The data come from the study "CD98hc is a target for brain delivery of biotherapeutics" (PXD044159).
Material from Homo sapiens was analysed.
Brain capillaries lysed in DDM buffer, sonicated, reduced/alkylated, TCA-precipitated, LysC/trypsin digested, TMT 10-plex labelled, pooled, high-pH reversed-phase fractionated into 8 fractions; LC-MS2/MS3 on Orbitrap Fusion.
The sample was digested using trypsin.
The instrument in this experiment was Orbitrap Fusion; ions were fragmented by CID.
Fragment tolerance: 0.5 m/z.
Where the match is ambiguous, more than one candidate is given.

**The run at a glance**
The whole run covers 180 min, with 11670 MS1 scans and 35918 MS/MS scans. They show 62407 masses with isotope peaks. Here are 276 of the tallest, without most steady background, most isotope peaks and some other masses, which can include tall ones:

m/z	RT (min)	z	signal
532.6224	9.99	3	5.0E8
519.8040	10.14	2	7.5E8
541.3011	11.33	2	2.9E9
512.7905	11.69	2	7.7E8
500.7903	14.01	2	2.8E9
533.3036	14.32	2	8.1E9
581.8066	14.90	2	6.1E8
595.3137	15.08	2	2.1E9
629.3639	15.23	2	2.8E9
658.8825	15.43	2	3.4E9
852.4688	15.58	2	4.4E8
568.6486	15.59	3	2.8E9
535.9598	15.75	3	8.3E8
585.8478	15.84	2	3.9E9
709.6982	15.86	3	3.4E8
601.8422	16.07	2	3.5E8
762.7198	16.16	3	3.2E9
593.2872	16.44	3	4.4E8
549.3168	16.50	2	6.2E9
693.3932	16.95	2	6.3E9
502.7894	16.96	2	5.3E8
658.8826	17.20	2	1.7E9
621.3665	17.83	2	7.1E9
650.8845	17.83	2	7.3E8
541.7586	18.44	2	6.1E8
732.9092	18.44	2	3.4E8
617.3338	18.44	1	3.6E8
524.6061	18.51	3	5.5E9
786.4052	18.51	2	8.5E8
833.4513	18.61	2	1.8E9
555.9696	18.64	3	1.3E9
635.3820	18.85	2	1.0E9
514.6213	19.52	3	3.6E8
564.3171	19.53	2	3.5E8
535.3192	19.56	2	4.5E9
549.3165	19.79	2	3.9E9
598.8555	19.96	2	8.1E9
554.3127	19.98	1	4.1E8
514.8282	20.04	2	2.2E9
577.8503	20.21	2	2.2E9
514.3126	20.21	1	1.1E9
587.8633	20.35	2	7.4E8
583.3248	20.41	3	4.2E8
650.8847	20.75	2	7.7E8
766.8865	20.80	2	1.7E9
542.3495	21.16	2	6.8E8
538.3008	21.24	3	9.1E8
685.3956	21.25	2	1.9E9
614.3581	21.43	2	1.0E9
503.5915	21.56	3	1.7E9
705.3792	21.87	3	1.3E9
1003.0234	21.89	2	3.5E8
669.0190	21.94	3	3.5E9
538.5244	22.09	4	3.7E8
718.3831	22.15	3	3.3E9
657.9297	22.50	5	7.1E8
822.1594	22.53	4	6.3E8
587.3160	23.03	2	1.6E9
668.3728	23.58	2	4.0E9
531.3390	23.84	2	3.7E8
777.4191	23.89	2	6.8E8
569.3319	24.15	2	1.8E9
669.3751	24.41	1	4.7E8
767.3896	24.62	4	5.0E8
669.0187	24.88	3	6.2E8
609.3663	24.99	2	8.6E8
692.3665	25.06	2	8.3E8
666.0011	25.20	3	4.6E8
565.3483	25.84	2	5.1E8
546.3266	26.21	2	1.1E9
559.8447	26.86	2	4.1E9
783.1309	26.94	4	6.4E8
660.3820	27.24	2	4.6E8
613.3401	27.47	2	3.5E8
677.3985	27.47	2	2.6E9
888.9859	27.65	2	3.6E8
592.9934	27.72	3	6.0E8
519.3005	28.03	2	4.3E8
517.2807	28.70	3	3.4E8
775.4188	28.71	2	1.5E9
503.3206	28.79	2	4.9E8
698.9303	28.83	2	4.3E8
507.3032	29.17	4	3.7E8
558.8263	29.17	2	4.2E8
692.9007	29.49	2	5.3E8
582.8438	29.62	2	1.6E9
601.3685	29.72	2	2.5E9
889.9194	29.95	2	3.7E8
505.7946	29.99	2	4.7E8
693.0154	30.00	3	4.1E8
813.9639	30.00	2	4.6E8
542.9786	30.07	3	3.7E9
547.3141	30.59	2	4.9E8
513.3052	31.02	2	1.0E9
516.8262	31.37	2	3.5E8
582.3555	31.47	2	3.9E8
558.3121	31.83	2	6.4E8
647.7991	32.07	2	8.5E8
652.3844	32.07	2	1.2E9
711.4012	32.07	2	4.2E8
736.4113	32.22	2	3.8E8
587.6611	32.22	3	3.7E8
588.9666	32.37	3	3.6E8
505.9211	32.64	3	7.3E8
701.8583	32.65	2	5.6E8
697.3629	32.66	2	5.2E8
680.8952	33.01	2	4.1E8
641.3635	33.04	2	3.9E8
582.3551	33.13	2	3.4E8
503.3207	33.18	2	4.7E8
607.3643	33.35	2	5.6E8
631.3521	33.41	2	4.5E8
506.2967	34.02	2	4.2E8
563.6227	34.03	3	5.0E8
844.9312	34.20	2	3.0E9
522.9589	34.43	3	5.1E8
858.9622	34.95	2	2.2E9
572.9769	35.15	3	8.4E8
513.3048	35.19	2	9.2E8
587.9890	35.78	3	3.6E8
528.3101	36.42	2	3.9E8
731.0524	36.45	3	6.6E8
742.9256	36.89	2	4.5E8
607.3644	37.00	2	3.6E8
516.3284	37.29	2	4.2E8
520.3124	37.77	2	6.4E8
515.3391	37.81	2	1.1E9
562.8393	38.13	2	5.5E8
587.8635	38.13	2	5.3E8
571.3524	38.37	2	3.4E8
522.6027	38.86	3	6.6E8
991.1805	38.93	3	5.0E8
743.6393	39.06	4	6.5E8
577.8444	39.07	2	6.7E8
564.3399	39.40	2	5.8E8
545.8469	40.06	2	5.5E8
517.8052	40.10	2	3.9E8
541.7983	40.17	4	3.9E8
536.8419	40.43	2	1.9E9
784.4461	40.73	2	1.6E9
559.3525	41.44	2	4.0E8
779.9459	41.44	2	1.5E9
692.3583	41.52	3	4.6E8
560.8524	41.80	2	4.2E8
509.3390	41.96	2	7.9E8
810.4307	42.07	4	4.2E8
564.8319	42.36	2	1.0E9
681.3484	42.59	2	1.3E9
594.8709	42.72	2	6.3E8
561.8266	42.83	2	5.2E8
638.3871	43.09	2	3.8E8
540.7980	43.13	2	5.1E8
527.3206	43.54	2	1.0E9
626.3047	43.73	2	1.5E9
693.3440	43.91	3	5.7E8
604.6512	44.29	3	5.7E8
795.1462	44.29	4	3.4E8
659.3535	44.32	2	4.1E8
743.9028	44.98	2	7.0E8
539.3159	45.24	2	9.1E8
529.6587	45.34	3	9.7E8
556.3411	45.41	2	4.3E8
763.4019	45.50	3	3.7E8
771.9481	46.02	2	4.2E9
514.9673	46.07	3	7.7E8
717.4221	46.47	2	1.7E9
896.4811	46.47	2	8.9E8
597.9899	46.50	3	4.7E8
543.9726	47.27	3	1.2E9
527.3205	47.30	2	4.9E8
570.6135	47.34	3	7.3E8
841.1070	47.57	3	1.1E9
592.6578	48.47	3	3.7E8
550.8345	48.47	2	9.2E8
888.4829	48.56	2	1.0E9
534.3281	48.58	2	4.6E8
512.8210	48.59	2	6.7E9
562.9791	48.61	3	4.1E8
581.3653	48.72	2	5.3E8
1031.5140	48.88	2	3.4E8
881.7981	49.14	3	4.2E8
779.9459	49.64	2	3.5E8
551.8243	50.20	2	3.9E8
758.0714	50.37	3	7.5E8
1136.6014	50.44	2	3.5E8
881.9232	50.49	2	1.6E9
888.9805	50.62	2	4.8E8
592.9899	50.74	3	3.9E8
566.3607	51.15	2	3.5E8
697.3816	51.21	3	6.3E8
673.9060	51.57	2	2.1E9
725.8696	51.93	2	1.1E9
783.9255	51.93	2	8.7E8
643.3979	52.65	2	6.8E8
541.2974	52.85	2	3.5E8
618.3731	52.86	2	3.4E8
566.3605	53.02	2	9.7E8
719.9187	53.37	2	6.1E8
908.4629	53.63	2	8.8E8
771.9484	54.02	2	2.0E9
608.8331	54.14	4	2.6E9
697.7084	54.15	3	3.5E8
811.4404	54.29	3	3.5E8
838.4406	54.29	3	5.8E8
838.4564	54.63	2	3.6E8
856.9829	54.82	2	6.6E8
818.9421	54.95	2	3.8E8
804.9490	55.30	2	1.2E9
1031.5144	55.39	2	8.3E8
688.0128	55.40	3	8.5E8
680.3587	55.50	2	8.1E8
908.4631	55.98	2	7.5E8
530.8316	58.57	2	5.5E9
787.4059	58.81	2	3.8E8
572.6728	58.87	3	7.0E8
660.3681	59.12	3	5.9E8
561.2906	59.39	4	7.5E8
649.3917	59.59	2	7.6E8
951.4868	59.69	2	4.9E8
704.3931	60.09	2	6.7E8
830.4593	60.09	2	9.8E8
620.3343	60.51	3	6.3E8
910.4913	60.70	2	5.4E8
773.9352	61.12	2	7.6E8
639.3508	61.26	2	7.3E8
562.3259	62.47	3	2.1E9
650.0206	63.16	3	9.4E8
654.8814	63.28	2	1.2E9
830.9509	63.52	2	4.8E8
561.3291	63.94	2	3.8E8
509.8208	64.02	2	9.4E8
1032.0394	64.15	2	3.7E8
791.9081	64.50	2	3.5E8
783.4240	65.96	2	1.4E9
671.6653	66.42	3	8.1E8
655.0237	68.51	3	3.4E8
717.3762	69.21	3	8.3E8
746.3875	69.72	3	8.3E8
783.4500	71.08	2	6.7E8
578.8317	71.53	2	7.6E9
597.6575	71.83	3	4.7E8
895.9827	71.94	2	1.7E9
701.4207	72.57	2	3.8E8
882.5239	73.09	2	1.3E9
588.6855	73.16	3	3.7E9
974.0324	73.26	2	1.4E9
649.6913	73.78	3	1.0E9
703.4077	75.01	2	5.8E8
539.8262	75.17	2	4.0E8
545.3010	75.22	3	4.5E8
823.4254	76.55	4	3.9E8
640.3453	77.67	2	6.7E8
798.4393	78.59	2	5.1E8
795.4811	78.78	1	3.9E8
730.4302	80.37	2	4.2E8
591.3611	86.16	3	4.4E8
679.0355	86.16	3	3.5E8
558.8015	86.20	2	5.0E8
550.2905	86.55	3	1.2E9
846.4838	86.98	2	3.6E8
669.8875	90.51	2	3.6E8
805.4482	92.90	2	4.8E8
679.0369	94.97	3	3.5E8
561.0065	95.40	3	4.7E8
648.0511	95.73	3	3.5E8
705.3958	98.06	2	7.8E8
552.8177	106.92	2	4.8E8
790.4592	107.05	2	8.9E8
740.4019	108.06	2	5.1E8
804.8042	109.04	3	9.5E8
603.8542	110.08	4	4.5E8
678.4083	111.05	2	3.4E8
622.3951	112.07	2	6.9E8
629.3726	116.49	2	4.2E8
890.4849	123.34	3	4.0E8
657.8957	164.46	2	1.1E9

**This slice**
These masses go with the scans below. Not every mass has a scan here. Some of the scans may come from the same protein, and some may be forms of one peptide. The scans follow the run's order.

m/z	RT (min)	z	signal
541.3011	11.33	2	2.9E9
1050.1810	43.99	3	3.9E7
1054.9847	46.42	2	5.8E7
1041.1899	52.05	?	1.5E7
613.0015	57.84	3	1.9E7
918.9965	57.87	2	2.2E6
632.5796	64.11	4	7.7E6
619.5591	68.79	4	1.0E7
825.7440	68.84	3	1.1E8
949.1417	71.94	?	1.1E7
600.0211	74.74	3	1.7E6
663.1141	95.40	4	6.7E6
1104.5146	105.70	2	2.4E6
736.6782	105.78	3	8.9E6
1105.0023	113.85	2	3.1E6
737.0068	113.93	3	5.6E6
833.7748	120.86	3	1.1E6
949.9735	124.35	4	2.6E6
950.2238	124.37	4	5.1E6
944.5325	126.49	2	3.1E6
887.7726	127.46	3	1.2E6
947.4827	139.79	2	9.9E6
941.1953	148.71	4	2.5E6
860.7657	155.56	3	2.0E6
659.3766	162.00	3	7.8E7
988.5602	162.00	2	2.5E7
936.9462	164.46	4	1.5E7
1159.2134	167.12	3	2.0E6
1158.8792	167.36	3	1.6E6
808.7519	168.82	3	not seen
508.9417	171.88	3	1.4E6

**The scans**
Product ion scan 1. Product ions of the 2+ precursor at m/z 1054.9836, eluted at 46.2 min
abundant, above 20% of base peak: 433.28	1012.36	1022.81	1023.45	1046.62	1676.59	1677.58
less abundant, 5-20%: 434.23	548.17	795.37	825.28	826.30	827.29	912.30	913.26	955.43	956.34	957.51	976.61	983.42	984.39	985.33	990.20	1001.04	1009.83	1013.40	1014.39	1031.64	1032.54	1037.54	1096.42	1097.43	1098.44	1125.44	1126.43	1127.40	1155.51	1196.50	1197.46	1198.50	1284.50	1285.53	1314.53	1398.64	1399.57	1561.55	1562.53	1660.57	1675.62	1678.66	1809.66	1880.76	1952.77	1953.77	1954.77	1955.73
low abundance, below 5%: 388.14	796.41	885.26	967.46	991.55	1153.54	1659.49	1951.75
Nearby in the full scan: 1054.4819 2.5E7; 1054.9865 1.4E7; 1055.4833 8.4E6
Interpretation: [+229.1629]-ASC[+57.0215]YNSALGC[+57.0215]C[+57.0215]SDGK[+229.1629] via the M+1 peak (confidence 50%); alternatively [+229.1629]-ASC[+57.0215]YN[+0.9840]SALGC[+57.0215]C[+57.0215]SDGK[+229.1629] (confidence 15%)
The extra dalton could be deamidation or an isotope peak.
Protein: Agrin (AGRN, O00468), if the peptide is right
Fragment ions for the leading candidate: 433.28 -> y2, 795.37 -> y5, 955.43 -> y6, 1012.36 -> y7, 1125.44 -> y8, 1196.50 -> y9, 388.14 -> b2, 825.28 -> b5, 912.30 -> b6, 983.42 -> b7, 1096.42 -> b8, 1153.54 -> b9, 1675.62 -> b13, 1285.53 -> a10, 434.23 -> y2 isotope, 826.30 -> b5 isotope, 956.34 -> y6 isotope, 1013.40 -> y7 isotope

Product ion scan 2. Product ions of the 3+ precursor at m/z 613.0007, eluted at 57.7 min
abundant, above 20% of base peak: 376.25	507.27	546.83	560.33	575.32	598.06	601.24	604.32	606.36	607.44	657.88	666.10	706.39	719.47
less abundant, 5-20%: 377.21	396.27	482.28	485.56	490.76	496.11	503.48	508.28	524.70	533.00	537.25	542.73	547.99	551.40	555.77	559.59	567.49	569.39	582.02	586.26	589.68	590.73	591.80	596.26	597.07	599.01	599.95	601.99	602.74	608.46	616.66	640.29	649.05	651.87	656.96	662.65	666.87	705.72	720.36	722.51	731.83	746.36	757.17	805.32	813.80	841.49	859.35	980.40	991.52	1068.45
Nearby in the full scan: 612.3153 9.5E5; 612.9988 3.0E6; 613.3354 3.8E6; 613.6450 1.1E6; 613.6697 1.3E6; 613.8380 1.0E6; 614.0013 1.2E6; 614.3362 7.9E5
Interpretation: NPNTSEPQHLLVMK[+229.1629] (confidence 99%)
Protein: Sodium/potassium-transporting ATPase subunit alpha-1 (ATP1A1, P05023)
Fragment ions: 376.25 -> y1, 507.27 -> y2, 606.36 -> y3, 719.47 -> y4, 485.56 -> y6++, 598.06 -> y8++, 662.65 -> y9++, 706.39 -> y10++, 813.80 -> y12++, 575.32 -> y13+++, 503.48 -> b9++, 616.66 -> b11++, 666.10 -> b12++, 731.83 -> b13++, 496.11 -> b5-H2O, 656.96 -> b12-H2O++, 377.21 -> y1 isotope, 508.28 -> y2 isotope

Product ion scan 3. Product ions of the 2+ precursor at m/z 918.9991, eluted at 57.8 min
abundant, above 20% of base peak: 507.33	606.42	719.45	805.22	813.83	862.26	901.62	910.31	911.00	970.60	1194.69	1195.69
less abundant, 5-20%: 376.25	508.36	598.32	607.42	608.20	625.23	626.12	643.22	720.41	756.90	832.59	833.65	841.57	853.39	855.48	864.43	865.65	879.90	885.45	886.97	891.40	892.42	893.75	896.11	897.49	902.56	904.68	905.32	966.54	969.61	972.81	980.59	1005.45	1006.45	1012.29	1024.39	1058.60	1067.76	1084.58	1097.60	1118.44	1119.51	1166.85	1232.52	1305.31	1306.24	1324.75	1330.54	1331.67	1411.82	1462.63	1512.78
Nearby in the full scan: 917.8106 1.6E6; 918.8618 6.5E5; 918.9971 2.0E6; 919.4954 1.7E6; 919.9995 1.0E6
The same neutral mass as scan 2, at another charge and at about the same time. Recurring here: that scan's y1, y2, y3, y4 and y12++.
Interpretation: NPNTSEPQHLLVMK[+229.1629] (confidence 99%)
Protein: Sodium/potassium-transporting ATPase subunit alpha-1 (ATP1A1, P05023)
Fragment ions: 376.25 -> y1, 507.33 -> y2, 606.42 -> y3, 719.45 -> y4, 832.59 -> y5, 969.61 -> y6, 1097.60 -> y7, 1194.69 -> y8, 813.83 -> y12++, 862.26 -> y13++, 643.22 -> b6, 1005.45 -> b9, 1118.44 -> b10, 1330.54 -> b12, 625.23 -> b6-H2O, 910.31 -> prec-H2O++, 607.42 -> y3 isotope, 833.65 -> y5 isotope

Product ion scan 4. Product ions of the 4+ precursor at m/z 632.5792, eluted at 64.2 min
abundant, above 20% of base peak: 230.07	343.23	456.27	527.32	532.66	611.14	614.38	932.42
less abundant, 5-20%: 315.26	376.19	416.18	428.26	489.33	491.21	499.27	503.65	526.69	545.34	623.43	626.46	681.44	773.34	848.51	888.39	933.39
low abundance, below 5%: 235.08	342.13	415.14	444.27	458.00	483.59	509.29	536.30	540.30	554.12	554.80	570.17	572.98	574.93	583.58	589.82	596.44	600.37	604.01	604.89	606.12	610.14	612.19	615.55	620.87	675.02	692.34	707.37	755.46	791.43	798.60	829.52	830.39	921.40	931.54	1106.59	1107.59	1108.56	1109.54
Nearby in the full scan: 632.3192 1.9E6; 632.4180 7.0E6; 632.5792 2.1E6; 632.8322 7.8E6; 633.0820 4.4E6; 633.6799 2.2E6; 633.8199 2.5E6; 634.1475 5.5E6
Interpretation: [+229.1629]-IMQNTDPHSQEYVEHLK[+229.1629] (confidence 85%)
Protein: Eukaryotic translation initiation factor 3 subunit C-like protein (EIF3CL, B5ME19) (or a close relative)
Fragment ions: 376.19 -> y1, 489.33 -> y2, 626.46 -> y3, 755.46 -> y4, 681.44 -> y9++, 798.60 -> y11++, 532.66 -> y11+++, 343.23 -> b1, 932.42 -> b6, 526.69 -> y11-H2O+++, 456.27 -> b2-H2O, 315.26 -> a1, 933.39 -> b6 isotope

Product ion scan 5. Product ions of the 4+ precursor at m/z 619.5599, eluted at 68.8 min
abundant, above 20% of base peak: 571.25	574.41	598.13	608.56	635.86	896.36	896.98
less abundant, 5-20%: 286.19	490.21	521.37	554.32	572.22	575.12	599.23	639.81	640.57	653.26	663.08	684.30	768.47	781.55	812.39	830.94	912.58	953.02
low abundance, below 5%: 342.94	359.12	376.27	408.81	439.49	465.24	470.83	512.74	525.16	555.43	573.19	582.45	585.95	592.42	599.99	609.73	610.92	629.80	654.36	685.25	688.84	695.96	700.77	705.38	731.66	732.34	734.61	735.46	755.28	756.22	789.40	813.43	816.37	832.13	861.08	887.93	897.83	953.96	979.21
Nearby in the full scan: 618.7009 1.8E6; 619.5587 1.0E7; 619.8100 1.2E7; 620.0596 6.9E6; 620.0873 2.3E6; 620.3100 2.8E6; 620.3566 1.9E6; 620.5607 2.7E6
Interpretation: [+229.1629]-K[+229.1629]FDGPC[+57.0215]DPC[+57.0215]QGALPDPSR (confidence 99%)
Protein: Agrin (AGRN, O00468)
Fragment ions: 359.12 -> y3, 571.25 -> y5, 684.30 -> y6, 755.28 -> y7, 812.39 -> y8, 470.83 -> y9++, 734.61 -> b2, 639.81 -> b7++, 768.47 -> b9++, 896.36 -> b12++, 953.02 -> b13++, 554.32 -> y5-NH3, 555.43 -> y5-NH3 isotope, 572.22 -> y5 isotope, 685.25 -> y6 isotope, 813.43 -> y8 isotope

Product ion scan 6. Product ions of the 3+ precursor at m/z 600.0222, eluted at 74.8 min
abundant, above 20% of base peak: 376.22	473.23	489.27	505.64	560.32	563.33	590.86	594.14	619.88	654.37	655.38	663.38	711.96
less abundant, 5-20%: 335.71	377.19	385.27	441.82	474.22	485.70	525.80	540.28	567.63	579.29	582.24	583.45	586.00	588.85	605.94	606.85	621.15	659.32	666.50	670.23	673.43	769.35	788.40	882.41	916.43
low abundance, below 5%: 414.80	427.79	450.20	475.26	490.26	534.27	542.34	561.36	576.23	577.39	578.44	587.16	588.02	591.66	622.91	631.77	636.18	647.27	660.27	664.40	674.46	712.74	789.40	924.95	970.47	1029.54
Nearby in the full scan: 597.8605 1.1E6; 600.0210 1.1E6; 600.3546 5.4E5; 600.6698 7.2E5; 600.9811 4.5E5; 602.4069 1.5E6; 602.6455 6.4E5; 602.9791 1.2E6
Interpretation: [+229.1629]-SESHVIQDIALK[+229.1629] (confidence 99%)
Protein: DENN domain-containing protein 10 (DENND10, Q8TCE6)
Fragment ions: 376.22 -> y1, 489.27 -> y2, 560.32 -> y3, 673.43 -> y4, 788.40 -> y5, 916.43 -> y6, 1029.54 -> y7, 670.23 -> b4, 335.71 -> b4++, 769.35 -> b5, 385.27 -> b5++, 882.41 -> b6, 441.82 -> b6++, 505.64 -> b7++, 563.33 -> b8++, 619.88 -> b9++, 711.96 -> b11++, 542.34 -> y3-H2O, 594.14 -> prec-H2O+++, 377.19 -> y1 isotope, 490.26 -> y2 isotope, 561.36 -> y3 isotope, 674.46 -> y4 isotope, 789.40 -> y5 isotope

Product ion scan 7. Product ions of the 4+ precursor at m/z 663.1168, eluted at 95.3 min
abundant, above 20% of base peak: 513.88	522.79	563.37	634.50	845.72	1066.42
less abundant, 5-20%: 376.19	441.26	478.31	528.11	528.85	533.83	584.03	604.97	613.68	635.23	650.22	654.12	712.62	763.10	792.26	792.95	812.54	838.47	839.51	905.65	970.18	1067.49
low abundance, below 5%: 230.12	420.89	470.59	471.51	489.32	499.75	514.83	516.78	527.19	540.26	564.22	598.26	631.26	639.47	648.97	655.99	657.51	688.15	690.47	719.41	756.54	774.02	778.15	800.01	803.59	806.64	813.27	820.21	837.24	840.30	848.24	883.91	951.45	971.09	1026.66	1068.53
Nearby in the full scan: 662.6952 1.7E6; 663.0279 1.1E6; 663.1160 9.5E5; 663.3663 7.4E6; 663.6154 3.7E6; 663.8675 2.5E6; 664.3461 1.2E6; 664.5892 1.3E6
Interpretation: HPLHLLEDAVTK[+229.1629]PELRPC[+57.0215]PTP (confidence 99%)
Protein: Agrin (AGRN, O00468)
Fragment ions: 1066.42 -> y9, 712.62 -> y10++, 763.10 -> y11++, 970.18 -> y15++, 513.88 -> b9++, 563.37 -> b10++, 792.95 -> b12++, 845.72 -> b20+++, 951.45 -> y8-H2O, 522.79 -> b12-H2O+++, 812.54 -> y12++ or a7, 1067.49 -> y9 isotope

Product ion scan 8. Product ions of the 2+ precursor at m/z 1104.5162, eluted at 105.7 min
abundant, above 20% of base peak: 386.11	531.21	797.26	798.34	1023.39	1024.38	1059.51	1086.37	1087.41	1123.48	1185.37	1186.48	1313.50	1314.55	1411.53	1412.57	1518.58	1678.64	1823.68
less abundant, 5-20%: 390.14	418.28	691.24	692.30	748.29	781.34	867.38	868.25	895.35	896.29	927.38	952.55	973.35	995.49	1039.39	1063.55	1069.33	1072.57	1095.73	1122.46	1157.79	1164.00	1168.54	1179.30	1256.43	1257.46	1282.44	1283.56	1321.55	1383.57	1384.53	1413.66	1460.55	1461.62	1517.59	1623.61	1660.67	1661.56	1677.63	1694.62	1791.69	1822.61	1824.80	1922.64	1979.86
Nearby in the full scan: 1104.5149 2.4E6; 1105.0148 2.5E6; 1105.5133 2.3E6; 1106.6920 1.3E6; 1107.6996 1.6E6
Interpretation: [+229.1629]-GMLC[+57.0215]GFGAVC[+57.0215]EPNAEGPGR (confidence 99%)
Protein: Agrin (AGRN, O00468)
Fragment ions: 386.11 -> y4, 797.26 -> y8, 1086.37 -> y10, 1185.37 -> y11, 1256.43 -> y12, 1313.50 -> y13, 1460.55 -> y14, 1517.59 -> y15, 1677.63 -> y16, 418.28 -> b2, 531.21 -> b3, 691.24 -> b4, 748.29 -> b5, 895.35 -> b6, 1023.39 -> b8, 1122.46 -> b9, 1282.44 -> b10, 1411.53 -> b11, 1822.61 -> b15, 1069.33 -> y10-NH3, 1660.67 -> y16-NH3, 390.14 -> a2, 867.38 -> a6, 995.49 -> a8, 1383.57 -> a11, 952.55 -> y18-H2O++ or b7, 692.30 -> b4 isotope, 798.34 -> y8 isotope, 1024.38 -> b8 isotope, 1257.46 -> y12 isotope, 1661.56 -> y16-NH3 isotope

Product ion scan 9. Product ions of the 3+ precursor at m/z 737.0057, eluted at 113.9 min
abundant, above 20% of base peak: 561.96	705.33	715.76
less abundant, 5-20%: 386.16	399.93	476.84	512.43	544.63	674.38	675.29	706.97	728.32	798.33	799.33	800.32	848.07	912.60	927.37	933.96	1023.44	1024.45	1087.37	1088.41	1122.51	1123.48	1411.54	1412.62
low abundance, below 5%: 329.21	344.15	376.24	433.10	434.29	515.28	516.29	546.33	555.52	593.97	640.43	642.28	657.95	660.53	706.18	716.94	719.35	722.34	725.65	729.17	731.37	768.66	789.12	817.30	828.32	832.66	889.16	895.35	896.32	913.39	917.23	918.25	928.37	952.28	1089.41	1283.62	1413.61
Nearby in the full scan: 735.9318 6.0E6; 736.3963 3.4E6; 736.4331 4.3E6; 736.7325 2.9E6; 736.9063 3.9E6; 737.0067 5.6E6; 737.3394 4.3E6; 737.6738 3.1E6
Relative to scan 8, this peptide measures about 0.98 Da heavier. Recurring here: that scan's b6, b8, b9, b11 and y4.
Interpretation: [+229.1629]-GMLC[+57.0215]GFGAVC[+57.0215]EPN[+0.9840]AEGPGR (confidence 90%)
Protein: Agrin (AGRN, O00468)
Fragment ions: 329.21 -> y3, 386.16 -> y4, 515.28 -> y5, 798.33 -> y8, 399.93 -> y8++, 927.37 -> y9, 1087.37 -> y10, 544.63 -> y10++, 657.95 -> y13++, 895.35 -> b6, 1023.44 -> b8, 512.43 -> b8++, 1122.51 -> b9, 561.96 -> b9++, 1411.54 -> b11, 912.60 -> b15++, 928.37 -> y9 isotope, 1088.41 -> y10 isotope, 1123.48 -> b9 isotope

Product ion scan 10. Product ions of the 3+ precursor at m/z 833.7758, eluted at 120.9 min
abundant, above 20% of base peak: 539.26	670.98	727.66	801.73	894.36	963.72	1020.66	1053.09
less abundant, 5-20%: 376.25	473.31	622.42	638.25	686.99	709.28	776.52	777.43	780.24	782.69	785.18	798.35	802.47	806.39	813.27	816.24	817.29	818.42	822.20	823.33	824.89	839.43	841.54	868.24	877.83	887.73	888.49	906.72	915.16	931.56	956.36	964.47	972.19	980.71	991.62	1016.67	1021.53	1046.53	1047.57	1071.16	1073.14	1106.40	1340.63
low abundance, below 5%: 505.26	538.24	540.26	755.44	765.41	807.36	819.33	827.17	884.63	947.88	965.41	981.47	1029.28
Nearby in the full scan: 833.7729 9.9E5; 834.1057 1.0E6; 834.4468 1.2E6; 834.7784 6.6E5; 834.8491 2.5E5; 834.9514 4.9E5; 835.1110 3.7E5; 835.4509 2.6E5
Interpretation: IGSTTNPFLDIPHDPNAAVYK[+229.1629] (confidence 99%)
Protein: PH and SEC7 domain-containing protein 3 (PSD3, Q9NYI0)
Fragment ions: 376.25 -> y1, 539.26 -> y2, 638.25 -> y3, 709.28 -> y4, 780.24 -> y5, 894.36 -> y6, 991.62 -> y7, 1106.40 -> y8, 622.42 -> y9++, 1340.63 -> y10, 670.98 -> y10++, 727.66 -> y11++, 785.18 -> y12++, 841.54 -> y13++, 915.16 -> y14++, 963.72 -> y15++, 1020.66 -> y16++, 1071.16 -> y17++, 1046.53 -> b10, 972.19 -> b19-H2O++, 931.56 -> b18++ or b9, 540.26 -> y2 isotope, 1047.57 -> b10 isotope

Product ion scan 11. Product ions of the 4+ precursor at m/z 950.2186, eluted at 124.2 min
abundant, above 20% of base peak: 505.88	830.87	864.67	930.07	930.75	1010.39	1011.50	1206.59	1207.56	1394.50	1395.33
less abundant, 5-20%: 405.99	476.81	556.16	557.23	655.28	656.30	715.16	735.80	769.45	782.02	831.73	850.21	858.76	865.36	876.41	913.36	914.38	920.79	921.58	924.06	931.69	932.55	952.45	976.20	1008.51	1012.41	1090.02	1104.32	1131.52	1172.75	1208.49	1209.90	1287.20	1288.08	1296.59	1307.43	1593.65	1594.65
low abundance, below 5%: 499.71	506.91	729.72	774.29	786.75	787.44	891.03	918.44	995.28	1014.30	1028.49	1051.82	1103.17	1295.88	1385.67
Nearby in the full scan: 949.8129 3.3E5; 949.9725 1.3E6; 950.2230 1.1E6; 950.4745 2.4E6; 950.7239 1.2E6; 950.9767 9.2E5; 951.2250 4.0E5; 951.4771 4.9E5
Interpretation: [+229.1629]-N[+0.9840]LEEVEFC[+57.0215]VEDK[+229.1629]PGTHFTPVPPTPPDAC[+57.0215]R (confidence 90%)
Protein: Agrin (AGRN, O00468)
Fragment ions: 405.99 -> y3, 715.16 -> y6, 913.36 -> y8, 1010.39 -> y9, 505.88 -> y9++, 1206.59 -> y11, 1307.43 -> y12, 924.06 -> y17++, 1104.32 -> b15++, 1172.75 -> b16++, 1296.59 -> b18++, 864.67 -> b18+++, 1394.50 -> b20++, 930.07 -> b20+++, 1131.52 -> b26+++, 1385.67 -> b20-H2O++, 1207.56 -> y11 isotope

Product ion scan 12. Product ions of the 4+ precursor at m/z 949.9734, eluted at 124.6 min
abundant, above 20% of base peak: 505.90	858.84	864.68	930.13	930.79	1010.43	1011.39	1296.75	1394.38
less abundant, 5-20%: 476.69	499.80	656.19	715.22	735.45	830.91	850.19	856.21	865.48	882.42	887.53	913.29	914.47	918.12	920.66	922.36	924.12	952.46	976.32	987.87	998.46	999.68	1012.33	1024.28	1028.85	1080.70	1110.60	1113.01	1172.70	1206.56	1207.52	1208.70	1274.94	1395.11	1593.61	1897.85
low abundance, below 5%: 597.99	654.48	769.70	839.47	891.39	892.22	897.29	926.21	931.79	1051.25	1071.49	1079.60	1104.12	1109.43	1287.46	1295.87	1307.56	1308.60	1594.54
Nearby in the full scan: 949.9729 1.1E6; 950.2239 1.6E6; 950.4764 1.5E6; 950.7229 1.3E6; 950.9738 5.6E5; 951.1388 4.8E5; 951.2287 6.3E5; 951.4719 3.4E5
Relative to scan 11, the neutral mass is about 0.98 Da lighter. Recurring here: that scan's b20++, b20+++, y8, y9, y9++, y11, y12 and y17++.
Interpretation: [+229.1629]-NLEEVEFC[+57.0215]VEDK[+229.1629]PGTHFTPVPPTPPDAC[+57.0215]R (confidence 90%)
Protein: Agrin (AGRN, O00468)
Fragment ions: 913.29 -> y8, 1010.43 -> y9, 505.90 -> y9++, 1109.43 -> y10, 1206.56 -> y11, 1307.56 -> y12, 654.48 -> y12++, 924.12 -> y17++, 735.45 -> y18+++, 850.19 -> y21+++, 952.46 -> y23+++, 1593.61 -> b11, 976.32 -> b12++, 830.91 -> b17+++, 864.68 -> b18+++, 1394.38 -> b20++, 930.13 -> b20+++, 1011.39 -> y9 isotope, 1207.52 -> y11 isotope, 1594.54 -> b11 isotope

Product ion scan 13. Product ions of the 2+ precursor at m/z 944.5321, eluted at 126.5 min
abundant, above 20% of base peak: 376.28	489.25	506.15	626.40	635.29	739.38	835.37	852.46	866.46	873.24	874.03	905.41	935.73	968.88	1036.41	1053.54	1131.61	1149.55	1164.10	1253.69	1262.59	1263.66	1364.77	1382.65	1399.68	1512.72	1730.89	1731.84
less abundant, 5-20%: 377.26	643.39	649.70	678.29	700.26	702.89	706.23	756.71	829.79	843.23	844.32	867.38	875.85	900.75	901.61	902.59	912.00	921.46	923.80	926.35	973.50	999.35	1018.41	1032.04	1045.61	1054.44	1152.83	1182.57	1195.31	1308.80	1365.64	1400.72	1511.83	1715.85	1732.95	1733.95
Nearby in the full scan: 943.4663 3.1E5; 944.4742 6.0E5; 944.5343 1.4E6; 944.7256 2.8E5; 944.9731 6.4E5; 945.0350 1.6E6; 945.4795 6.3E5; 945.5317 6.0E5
Interpretation: [+229.1629]-FEEAENSLLHLK[+229.1629] (confidence 99%)
Protein: Serum paraoxonase/arylesterase 2 (PON2, Q15165)
Fragment ions: 376.28 -> y1, 489.25 -> y2, 626.40 -> y3, 739.38 -> y4, 852.46 -> y5, 1053.54 -> y7, 1182.57 -> y8, 1253.69 -> y9, 1511.83 -> y11, 506.15 -> b2, 635.29 -> b3, 706.23 -> b4, 835.37 -> b5, 1036.41 -> b7, 1149.55 -> b8, 1262.59 -> b9, 1399.68 -> b10, 700.26 -> b10++, 1512.72 -> b11, 1364.77 -> y10-H2O, 1018.41 -> b7-H2O, 678.29 -> a4, 921.46 -> y6-H2O or a6, 1382.65 -> y10 or b10-NH3, 935.73 -> prec-H2O++, 1054.44 -> y7 isotope, 1263.66 -> b9 isotope, 1365.64 -> y10-H2O isotope, 1400.72 -> b10 isotope

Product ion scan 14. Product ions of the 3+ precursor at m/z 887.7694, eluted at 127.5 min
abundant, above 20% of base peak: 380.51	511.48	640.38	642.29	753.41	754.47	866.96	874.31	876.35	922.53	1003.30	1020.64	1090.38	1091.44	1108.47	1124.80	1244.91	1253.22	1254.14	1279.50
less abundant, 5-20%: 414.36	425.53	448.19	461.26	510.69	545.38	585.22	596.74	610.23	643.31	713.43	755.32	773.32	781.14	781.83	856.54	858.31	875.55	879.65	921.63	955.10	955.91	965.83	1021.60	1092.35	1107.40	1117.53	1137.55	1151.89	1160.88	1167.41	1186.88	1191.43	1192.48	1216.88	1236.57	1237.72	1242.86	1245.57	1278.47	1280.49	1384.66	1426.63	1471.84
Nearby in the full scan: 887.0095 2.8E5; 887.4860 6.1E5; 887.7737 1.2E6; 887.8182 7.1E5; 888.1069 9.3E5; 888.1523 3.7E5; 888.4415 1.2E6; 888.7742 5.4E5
Interpretation: [+229.1629]-LAPELPAVSEFSTSETMGHSADR (confidence 99%)
Protein: Trifunctional enzyme subunit beta, mitochondrial (HADHB, P55084)
Fragment ions: 448.19 -> y4, 585.22 -> y5, 642.29 -> y6, 773.32 -> y7, 874.31 -> y8, 1003.30 -> y9, 1090.38 -> y10, 1191.43 -> y11, 596.74 -> y11++, 1278.47 -> y12, 713.43 -> y13++, 955.10 -> y18++, 1124.80 -> y21++, 414.36 -> b2, 640.38 -> b4, 753.41 -> b5, 921.63 -> b7, 1020.64 -> b8, 1236.57 -> b10, 1186.88 -> b21++, 754.47 -> b5 isotope, 1021.60 -> b8 isotope, 1091.44 -> y10 isotope

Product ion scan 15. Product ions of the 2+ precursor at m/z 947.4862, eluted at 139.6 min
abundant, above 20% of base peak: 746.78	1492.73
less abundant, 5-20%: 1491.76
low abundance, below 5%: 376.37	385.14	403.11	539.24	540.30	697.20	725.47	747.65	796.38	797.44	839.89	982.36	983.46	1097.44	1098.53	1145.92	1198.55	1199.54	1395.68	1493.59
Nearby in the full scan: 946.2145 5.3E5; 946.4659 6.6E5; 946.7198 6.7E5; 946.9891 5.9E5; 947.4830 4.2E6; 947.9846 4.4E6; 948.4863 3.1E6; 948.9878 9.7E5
Interpretation: SESVPPVTDWAWYK[+229.1629] (confidence 99%)
Protein: Basigin (BSG, P35613)
Fragment ions: 539.24 -> y2, 796.38 -> y4, 1097.44 -> y6, 1198.55 -> y7, 1491.76 -> y10, 746.78 -> y10++, 839.89 -> y12++, 403.11 -> b4, 385.14 -> b4-H2O

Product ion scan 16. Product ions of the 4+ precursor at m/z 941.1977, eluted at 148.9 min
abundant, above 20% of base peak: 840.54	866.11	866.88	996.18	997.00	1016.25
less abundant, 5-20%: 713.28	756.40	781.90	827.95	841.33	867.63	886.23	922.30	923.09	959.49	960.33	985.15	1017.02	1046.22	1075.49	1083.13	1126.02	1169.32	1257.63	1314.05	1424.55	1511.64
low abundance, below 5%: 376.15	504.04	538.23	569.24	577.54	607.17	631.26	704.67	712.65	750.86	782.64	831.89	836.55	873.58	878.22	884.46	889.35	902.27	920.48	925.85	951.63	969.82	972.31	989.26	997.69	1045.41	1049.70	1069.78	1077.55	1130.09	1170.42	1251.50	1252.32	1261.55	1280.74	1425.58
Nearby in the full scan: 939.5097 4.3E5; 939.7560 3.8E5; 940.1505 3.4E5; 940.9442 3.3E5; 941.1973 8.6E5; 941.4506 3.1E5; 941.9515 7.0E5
Interpretation: [+229.1629]-VDSDDQWGEYSC[+57.0215]VFLPEPM[+15.9949]GTANIQLHGPPR via the M+1 peak (confidence 30%)
Protein: Basigin (BSG, P35613), if the peptide is right
Fragment ions: 866.11 -> y16++, 922.30 -> y17++, 996.18 -> y18++, 1126.02 -> y20++, 889.35 -> b6, 1075.49 -> b7, 1261.55 -> b9, 1424.55 -> b10, 1511.64 -> b11, 886.23 -> b13++, 959.49 -> b14++, 1016.25 -> b15++, 1425.58 -> b10 isotope

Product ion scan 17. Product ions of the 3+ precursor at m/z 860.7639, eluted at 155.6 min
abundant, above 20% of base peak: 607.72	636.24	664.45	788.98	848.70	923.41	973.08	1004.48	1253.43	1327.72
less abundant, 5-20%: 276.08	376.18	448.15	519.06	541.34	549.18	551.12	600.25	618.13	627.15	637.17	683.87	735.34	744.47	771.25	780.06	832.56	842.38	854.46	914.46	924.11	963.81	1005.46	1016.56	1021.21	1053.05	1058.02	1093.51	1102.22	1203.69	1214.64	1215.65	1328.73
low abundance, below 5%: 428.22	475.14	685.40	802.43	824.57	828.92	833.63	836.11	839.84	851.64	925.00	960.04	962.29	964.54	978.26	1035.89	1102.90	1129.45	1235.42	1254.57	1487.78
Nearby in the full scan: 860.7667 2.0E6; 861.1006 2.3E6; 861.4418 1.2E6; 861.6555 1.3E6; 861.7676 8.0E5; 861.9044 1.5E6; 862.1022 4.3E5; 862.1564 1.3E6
Interpretation: [+229.1629]-VVISGFGDPLIC[+57.0215]DNQ[+0.9840]VSTGDTR (confidence 55%); alternatively [+229.1629]-VVISGFGDPLIC[+57.0215]DN[+0.9840]QVSTGDTR (confidence 40%)
The doubt is over which residue is modified.
Protein: Agrin (AGRN, O00468)
Fragment ions for the leading candidate: 276.08 -> y2, 448.15 -> y4, 549.18 -> y5, 636.24 -> y6, 735.34 -> y7, 978.26 -> y9, 1093.51 -> y10, 1253.43 -> y11, 627.15 -> y11++, 683.87 -> y12++, 788.98 -> y14++, 428.22 -> b2, 541.34 -> b3, 685.40 -> b5, 832.56 -> b6, 1004.48 -> b8, 1214.64 -> b10, 607.72 -> b10++, 1327.72 -> b11, 664.45 -> b11++, 1487.78 -> b12, 744.47 -> b12++, 923.41 -> b15++, 973.08 -> b16++, 1016.56 -> b17++, 1203.69 -> b21++, 1235.42 -> y11-H2O, 914.46 -> b15-H2O++, 1058.02 -> b18-H2O++, 618.13 -> y11-H2O++ or y6-H2O, 637.17 -> y6 isotope, 1005.46 -> b8 isotope, 1215.65 -> b10 isotope, 1254.57 -> y11 isotope, 1328.73 -> b11 isotope

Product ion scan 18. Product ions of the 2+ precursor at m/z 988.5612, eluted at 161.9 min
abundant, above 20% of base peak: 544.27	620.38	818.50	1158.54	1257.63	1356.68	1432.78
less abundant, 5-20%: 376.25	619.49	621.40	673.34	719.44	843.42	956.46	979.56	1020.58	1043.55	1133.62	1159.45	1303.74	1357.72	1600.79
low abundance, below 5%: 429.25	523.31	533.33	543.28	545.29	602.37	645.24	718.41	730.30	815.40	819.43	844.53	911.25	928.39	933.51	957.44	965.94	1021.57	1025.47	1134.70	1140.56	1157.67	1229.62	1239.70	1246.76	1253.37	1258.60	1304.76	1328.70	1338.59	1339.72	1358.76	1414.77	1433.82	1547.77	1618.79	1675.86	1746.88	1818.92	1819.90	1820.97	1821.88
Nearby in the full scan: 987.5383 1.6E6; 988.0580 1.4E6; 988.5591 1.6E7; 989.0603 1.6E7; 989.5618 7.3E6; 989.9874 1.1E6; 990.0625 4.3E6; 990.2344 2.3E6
Interpretation: [+229.1629]-AQDEGLLSDVVPFK[+229.1629] (confidence 99%)
Protein: Trifunctional enzyme subunit beta, mitochondrial (HADHB, P55084)
Fragment ions: 376.25 -> y1, 523.31 -> y2, 620.38 -> y3, 719.44 -> y4, 818.50 -> y5, 933.51 -> y6, 1020.58 -> y7, 1133.62 -> y8, 1246.76 -> y9, 1303.74 -> y10, 1432.78 -> y11, 1547.77 -> y12, 429.25 -> b2, 544.27 -> b3, 673.34 -> b4, 730.30 -> b5, 843.42 -> b6, 956.46 -> b7, 1043.55 -> b8, 1158.54 -> b9, 1257.63 -> b10, 1356.68 -> b11, 1600.79 -> b13, 602.37 -> y3-H2O, 1414.77 -> y11-H2O, 1025.47 -> b8-H2O, 1140.56 -> b9-H2O, 1338.59 -> b11-H2O, 815.40 -> a6, 1328.70 -> a11, 979.56 -> prec-H2O++, 545.29 -> b3 isotope, 621.40 -> y3 isotope, 819.43 -> y5 isotope, 844.53 -> b6 isotope, 957.44 -> b7 isotope, 1021.57 -> y7 isotope, 1134.70 -> y8 isotope, 1159.45 -> b9 isotope, 1258.60 -> b10 isotope, 1304.76 -> y10 isotope, 1357.72 -> b11 isotope, 1433.82 -> y11 isotope

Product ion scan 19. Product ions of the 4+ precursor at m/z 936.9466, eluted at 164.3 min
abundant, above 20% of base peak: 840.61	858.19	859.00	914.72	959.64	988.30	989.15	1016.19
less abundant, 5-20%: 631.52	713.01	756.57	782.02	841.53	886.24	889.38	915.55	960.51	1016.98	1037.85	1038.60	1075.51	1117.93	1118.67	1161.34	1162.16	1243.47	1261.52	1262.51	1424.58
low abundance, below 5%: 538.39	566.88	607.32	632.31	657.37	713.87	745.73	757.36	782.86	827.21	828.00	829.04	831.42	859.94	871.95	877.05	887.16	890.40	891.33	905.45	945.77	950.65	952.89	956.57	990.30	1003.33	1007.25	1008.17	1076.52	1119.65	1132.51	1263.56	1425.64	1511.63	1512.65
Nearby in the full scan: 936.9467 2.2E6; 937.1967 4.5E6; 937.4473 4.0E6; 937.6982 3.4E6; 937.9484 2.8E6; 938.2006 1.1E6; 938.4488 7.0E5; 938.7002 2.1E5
Interpretation: [+229.1629]-VDSDDQWGEYSC[+57.0215]VFLPEPMGTANIQLHGPPR (confidence 90%)
Protein: Basigin (BSG, P35613)
Fragment ions: 858.19 -> y16++, 914.72 -> y17++, 988.30 -> y18++, 1037.85 -> y19++, 1117.93 -> y20++, 1161.34 -> y21++, 871.95 -> y23+++, 889.38 -> b6, 1075.51 -> b7, 1132.51 -> b8, 1261.52 -> b9, 1424.58 -> b10, 713.01 -> b10++, 756.57 -> b11++, 959.64 -> b14++, 1016.19 -> b15++, 905.45 -> y17-H2O++, 1076.52 -> b7 isotope, 1262.51 -> b9 isotope, 1425.64 -> b10 isotope

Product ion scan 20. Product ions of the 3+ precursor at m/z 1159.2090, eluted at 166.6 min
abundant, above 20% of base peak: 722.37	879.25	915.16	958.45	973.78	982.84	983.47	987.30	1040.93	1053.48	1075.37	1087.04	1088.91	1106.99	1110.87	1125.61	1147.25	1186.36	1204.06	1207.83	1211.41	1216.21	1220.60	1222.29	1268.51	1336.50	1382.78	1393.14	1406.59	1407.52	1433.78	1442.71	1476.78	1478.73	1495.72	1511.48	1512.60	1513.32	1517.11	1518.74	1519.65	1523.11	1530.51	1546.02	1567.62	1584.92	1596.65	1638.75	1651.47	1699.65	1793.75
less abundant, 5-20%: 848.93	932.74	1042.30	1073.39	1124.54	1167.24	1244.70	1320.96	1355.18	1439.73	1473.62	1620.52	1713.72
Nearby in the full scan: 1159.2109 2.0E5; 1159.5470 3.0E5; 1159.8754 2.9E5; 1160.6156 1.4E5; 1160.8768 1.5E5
Interpretation: [+229.1629]-EGTFC[+57.0215]QTASGQDGSGPFLADFN[+0.9840]GFSHLELR (confidence 85%)
Protein: Agrin (AGRN, O00468)
Fragment ions: 958.45 -> y8, 1073.39 -> y9, 1220.60 -> y10, 1406.59 -> y12, 1519.65 -> y13, 983.47 -> y18++, 1040.93 -> y19++, 987.30 -> y27+++, 1053.48 -> b7, 1124.54 -> b8, 1211.41 -> b9, 1268.51 -> b10, 1511.48 -> b12, 1473.62 -> b26++, 1651.47 -> b29++, 1530.51 -> y28++ or b27++, 1407.52 -> y12 isotope, 1512.60 -> b12 isotope

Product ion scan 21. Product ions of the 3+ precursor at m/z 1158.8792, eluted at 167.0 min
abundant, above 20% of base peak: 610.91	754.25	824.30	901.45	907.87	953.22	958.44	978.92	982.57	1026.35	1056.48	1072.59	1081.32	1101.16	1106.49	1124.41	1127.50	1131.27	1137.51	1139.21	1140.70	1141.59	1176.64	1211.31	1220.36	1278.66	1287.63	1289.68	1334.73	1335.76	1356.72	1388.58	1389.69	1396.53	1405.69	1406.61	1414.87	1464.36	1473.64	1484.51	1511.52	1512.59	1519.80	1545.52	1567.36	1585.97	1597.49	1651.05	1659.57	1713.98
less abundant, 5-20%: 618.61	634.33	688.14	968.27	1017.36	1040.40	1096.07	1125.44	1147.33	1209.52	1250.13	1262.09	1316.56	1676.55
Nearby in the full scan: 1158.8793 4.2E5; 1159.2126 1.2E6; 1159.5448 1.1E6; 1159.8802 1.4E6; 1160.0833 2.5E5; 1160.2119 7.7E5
Compared with scan 20, this peptide measures about 0.99 Da lighter. Recurring here: that scan's b8, b12, b26++, b29++ and y8.
Interpretation: [+229.1629]-EGTFC[+57.0215]QTASGQDGSGPFLADFNGFSHLELR (confidence 90%)
Protein: Agrin (AGRN, O00468)
Fragment ions: 754.25 -> y6, 901.45 -> y7, 958.44 -> y8, 1072.59 -> y9, 1334.73 -> y11, 1405.69 -> y12, 982.57 -> y18++, 1040.40 -> y19++, 1262.09 -> y24++, 824.30 -> b5, 1124.41 -> b8, 1396.53 -> b11, 1511.52 -> b12, 978.92 -> b17++, 1287.63 -> b23++, 1473.64 -> b26++, 1651.05 -> b29++, 1316.56 -> y11-H2O, 1106.49 -> b8-H2O, 1250.13 -> b22-H2O++, 1278.66 -> b23-H2O++, 1211.31 -> b9 or y23++, 1125.44 -> b8 isotope, 1335.76 -> y11 isotope, 1406.61 -> y12 isotope, 1512.59 -> b12 isotope

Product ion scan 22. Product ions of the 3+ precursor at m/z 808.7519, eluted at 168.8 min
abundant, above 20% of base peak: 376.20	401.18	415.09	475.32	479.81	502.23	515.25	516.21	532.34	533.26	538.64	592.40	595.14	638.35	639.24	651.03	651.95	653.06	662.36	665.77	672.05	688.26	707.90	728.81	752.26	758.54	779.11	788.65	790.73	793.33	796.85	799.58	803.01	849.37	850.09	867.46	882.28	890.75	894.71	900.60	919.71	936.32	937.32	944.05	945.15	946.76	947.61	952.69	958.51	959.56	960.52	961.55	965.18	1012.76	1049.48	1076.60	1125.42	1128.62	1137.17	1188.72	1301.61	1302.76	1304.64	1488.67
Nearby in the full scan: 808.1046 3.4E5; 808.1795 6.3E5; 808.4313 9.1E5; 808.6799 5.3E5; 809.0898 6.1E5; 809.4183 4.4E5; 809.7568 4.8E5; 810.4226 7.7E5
Interpretation: [+229.1629]-GVEFPMADLDALSPIHTPQ[+0.9840]R (confidence 95%)
Protein: TOM1-like protein 2 (TOM1L2, Q6ZVM7)
Fragment ions: 401.18 -> y3, 502.23 -> y4, 752.26 -> y6, 849.37 -> y7, 936.32 -> y8, 1049.48 -> y9, 882.28 -> y16++, 515.25 -> b3, 662.36 -> b4, 961.55 -> b7, 1076.60 -> b8, 1304.64 -> b10, 688.26 -> b11++, 1488.67 -> b12, 788.65 -> b13++, 1012.76 -> b17++, 1125.42 -> b19++, 665.77 -> y12-H2O++, 803.01 -> prec-H2O+++, 937.32 -> y8 isotope

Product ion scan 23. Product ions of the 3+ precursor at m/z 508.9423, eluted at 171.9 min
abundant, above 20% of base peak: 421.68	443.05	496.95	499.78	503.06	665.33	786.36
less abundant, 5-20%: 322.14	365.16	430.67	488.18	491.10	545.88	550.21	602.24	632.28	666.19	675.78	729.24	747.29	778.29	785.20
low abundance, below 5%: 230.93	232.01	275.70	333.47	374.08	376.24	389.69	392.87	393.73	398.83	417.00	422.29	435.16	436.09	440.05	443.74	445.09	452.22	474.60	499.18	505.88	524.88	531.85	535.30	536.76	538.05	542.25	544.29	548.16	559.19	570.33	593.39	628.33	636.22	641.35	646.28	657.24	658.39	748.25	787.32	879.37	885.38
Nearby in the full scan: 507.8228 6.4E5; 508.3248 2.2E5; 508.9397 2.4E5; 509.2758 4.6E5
Interpretation: [+229.1629]-SIESTLDDLFR (confidence 99%)
Protein: Agrin (AGRN, O00468)
Fragment ions: 322.14 -> y2, 435.16 -> y3, 550.21 -> y4, 665.33 -> y5, 778.29 -> y6, 389.69 -> y6++, 879.37 -> y7, 559.19 -> b3, 646.28 -> b4, 747.29 -> b5, 430.67 -> b6++, 488.18 -> b7++, 602.24 -> b9++, 675.78 -> b10++, 421.68 -> b6-H2O++, 503.06 -> prec-H2O+++, 666.19 -> y5 isotope, 748.25 -> b5 isotope

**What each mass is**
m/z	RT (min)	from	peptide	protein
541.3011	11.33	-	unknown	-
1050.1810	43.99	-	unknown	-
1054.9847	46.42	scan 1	[+229.1629]-ASC[+57.0215]YNSALGC[+57.0215]C[+57.0215]SDGK[+229.1629] via the M+1 peak (uncertain)	AGRN, if the peptide is right
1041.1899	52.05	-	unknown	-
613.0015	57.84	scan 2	NPNTSEPQHLLVMK[+229.1629]	ATP1A1
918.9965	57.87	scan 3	NPNTSEPQHLLVMK[+229.1629]	ATP1A1
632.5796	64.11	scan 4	[+229.1629]-IMQNTDPHSQEYVEHLK[+229.1629]	EIF3CL (or a close relative)
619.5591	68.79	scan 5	[+229.1629]-K[+229.1629]FDGPC[+57.0215]DPC[+57.0215]QGALPDPSR	AGRN
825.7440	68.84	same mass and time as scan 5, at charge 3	[+229.1629]-K[+229.1629]FDGPC[+57.0215]DPC[+57.0215]QGALPDPSR	AGRN
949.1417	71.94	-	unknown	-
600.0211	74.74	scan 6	[+229.1629]-SESHVIQDIALK[+229.1629]	DENND10
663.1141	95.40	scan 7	HPLHLLEDAVTK[+229.1629]PELRPC[+57.0215]PTP	AGRN
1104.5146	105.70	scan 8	[+229.1629]-GMLC[+57.0215]GFGAVC[+57.0215]EPNAEGPGR	AGRN
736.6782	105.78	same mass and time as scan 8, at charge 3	[+229.1629]-GMLC[+57.0215]GFGAVC[+57.0215]EPNAEGPGR	AGRN
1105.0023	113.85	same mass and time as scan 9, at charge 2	[+229.1629]-GMLC[+57.0215]GFGAVC[+57.0215]EPN[+0.9840]AEGPGR	AGRN
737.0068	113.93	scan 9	[+229.1629]-GMLC[+57.0215]GFGAVC[+57.0215]EPN[+0.9840]AEGPGR	AGRN
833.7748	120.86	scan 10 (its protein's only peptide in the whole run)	IGSTTNPFLDIPHDPNAAVYK[+229.1629]	PSD3 (rests on one peptide)
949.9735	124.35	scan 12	[+229.1629]-NLEEVEFC[+57.0215]VEDK[+229.1629]PGTHFTPVPPTPPDAC[+57.0215]R	AGRN
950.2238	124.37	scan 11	[+229.1629]-N[+0.9840]LEEVEFC[+57.0215]VEDK[+229.1629]PGTHFTPVPPTPPDAC[+57.0215]R	AGRN
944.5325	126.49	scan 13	[+229.1629]-FEEAENSLLHLK[+229.1629]	PON2
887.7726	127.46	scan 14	[+229.1629]-LAPELPAVSEFSTSETMGHSADR	HADHB
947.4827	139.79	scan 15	SESVPPVTDWAWYK[+229.1629]	BSG
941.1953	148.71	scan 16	[+229.1629]-VDSDDQWGEYSC[+57.0215]VFLPEPM[+15.9949]GTANIQLHGPPR via the M+1 peak (only a guess)	BSG, if the peptide is right
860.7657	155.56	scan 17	[+229.1629]-VVISGFGDPLIC[+57.0215]DNQ[+0.9840]VSTGDTR (site uncertain)	AGRN
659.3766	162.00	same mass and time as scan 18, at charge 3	[+229.1629]-AQDEGLLSDVVPFK[+229.1629]	HADHB
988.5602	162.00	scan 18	[+229.1629]-AQDEGLLSDVVPFK[+229.1629]	HADHB
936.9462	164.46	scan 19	[+229.1629]-VDSDDQWGEYSC[+57.0215]VFLPEPMGTANIQLHGPPR	BSG
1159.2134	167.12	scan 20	[+229.1629]-EGTFC[+57.0215]QTASGQDGSGPFLADFN[+0.9840]GFSHLELR	AGRN
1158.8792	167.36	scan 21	[+229.1629]-EGTFC[+57.0215]QTASGQDGSGPFLADFNGFSHLELR	AGRN
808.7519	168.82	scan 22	[+229.1629]-GVEFPMADLDALSPIHTPQ[+0.9840]R	TOM1L2
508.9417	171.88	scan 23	[+229.1629]-SIESTLDDLFR	AGRN

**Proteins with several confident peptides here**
- Scans 5, 7, 8, 9, 11, 12, 17, 20, 21 and 23: 7 peptides of Agrin (AGRN, O00468). These scans cover residues 92-113, 145-192, 312-329, 1168-1178, 1620-1649 and 2048-2068 of its 2068 residues. Scan 1 may belong here too.
- Scans 14 and 18: 2 peptides of Trifunctional enzyme subunit beta, mitochondrial (HADHB, P55084). These scans cover residues 207-229 and 255-268 of its 474 residues.
- Scans 15 and 19: 2 peptides of Basigin (BSG, P35613). These scans cover residues 192-222 and 244-257 of its 385 residues. Scan 16 may belong here too.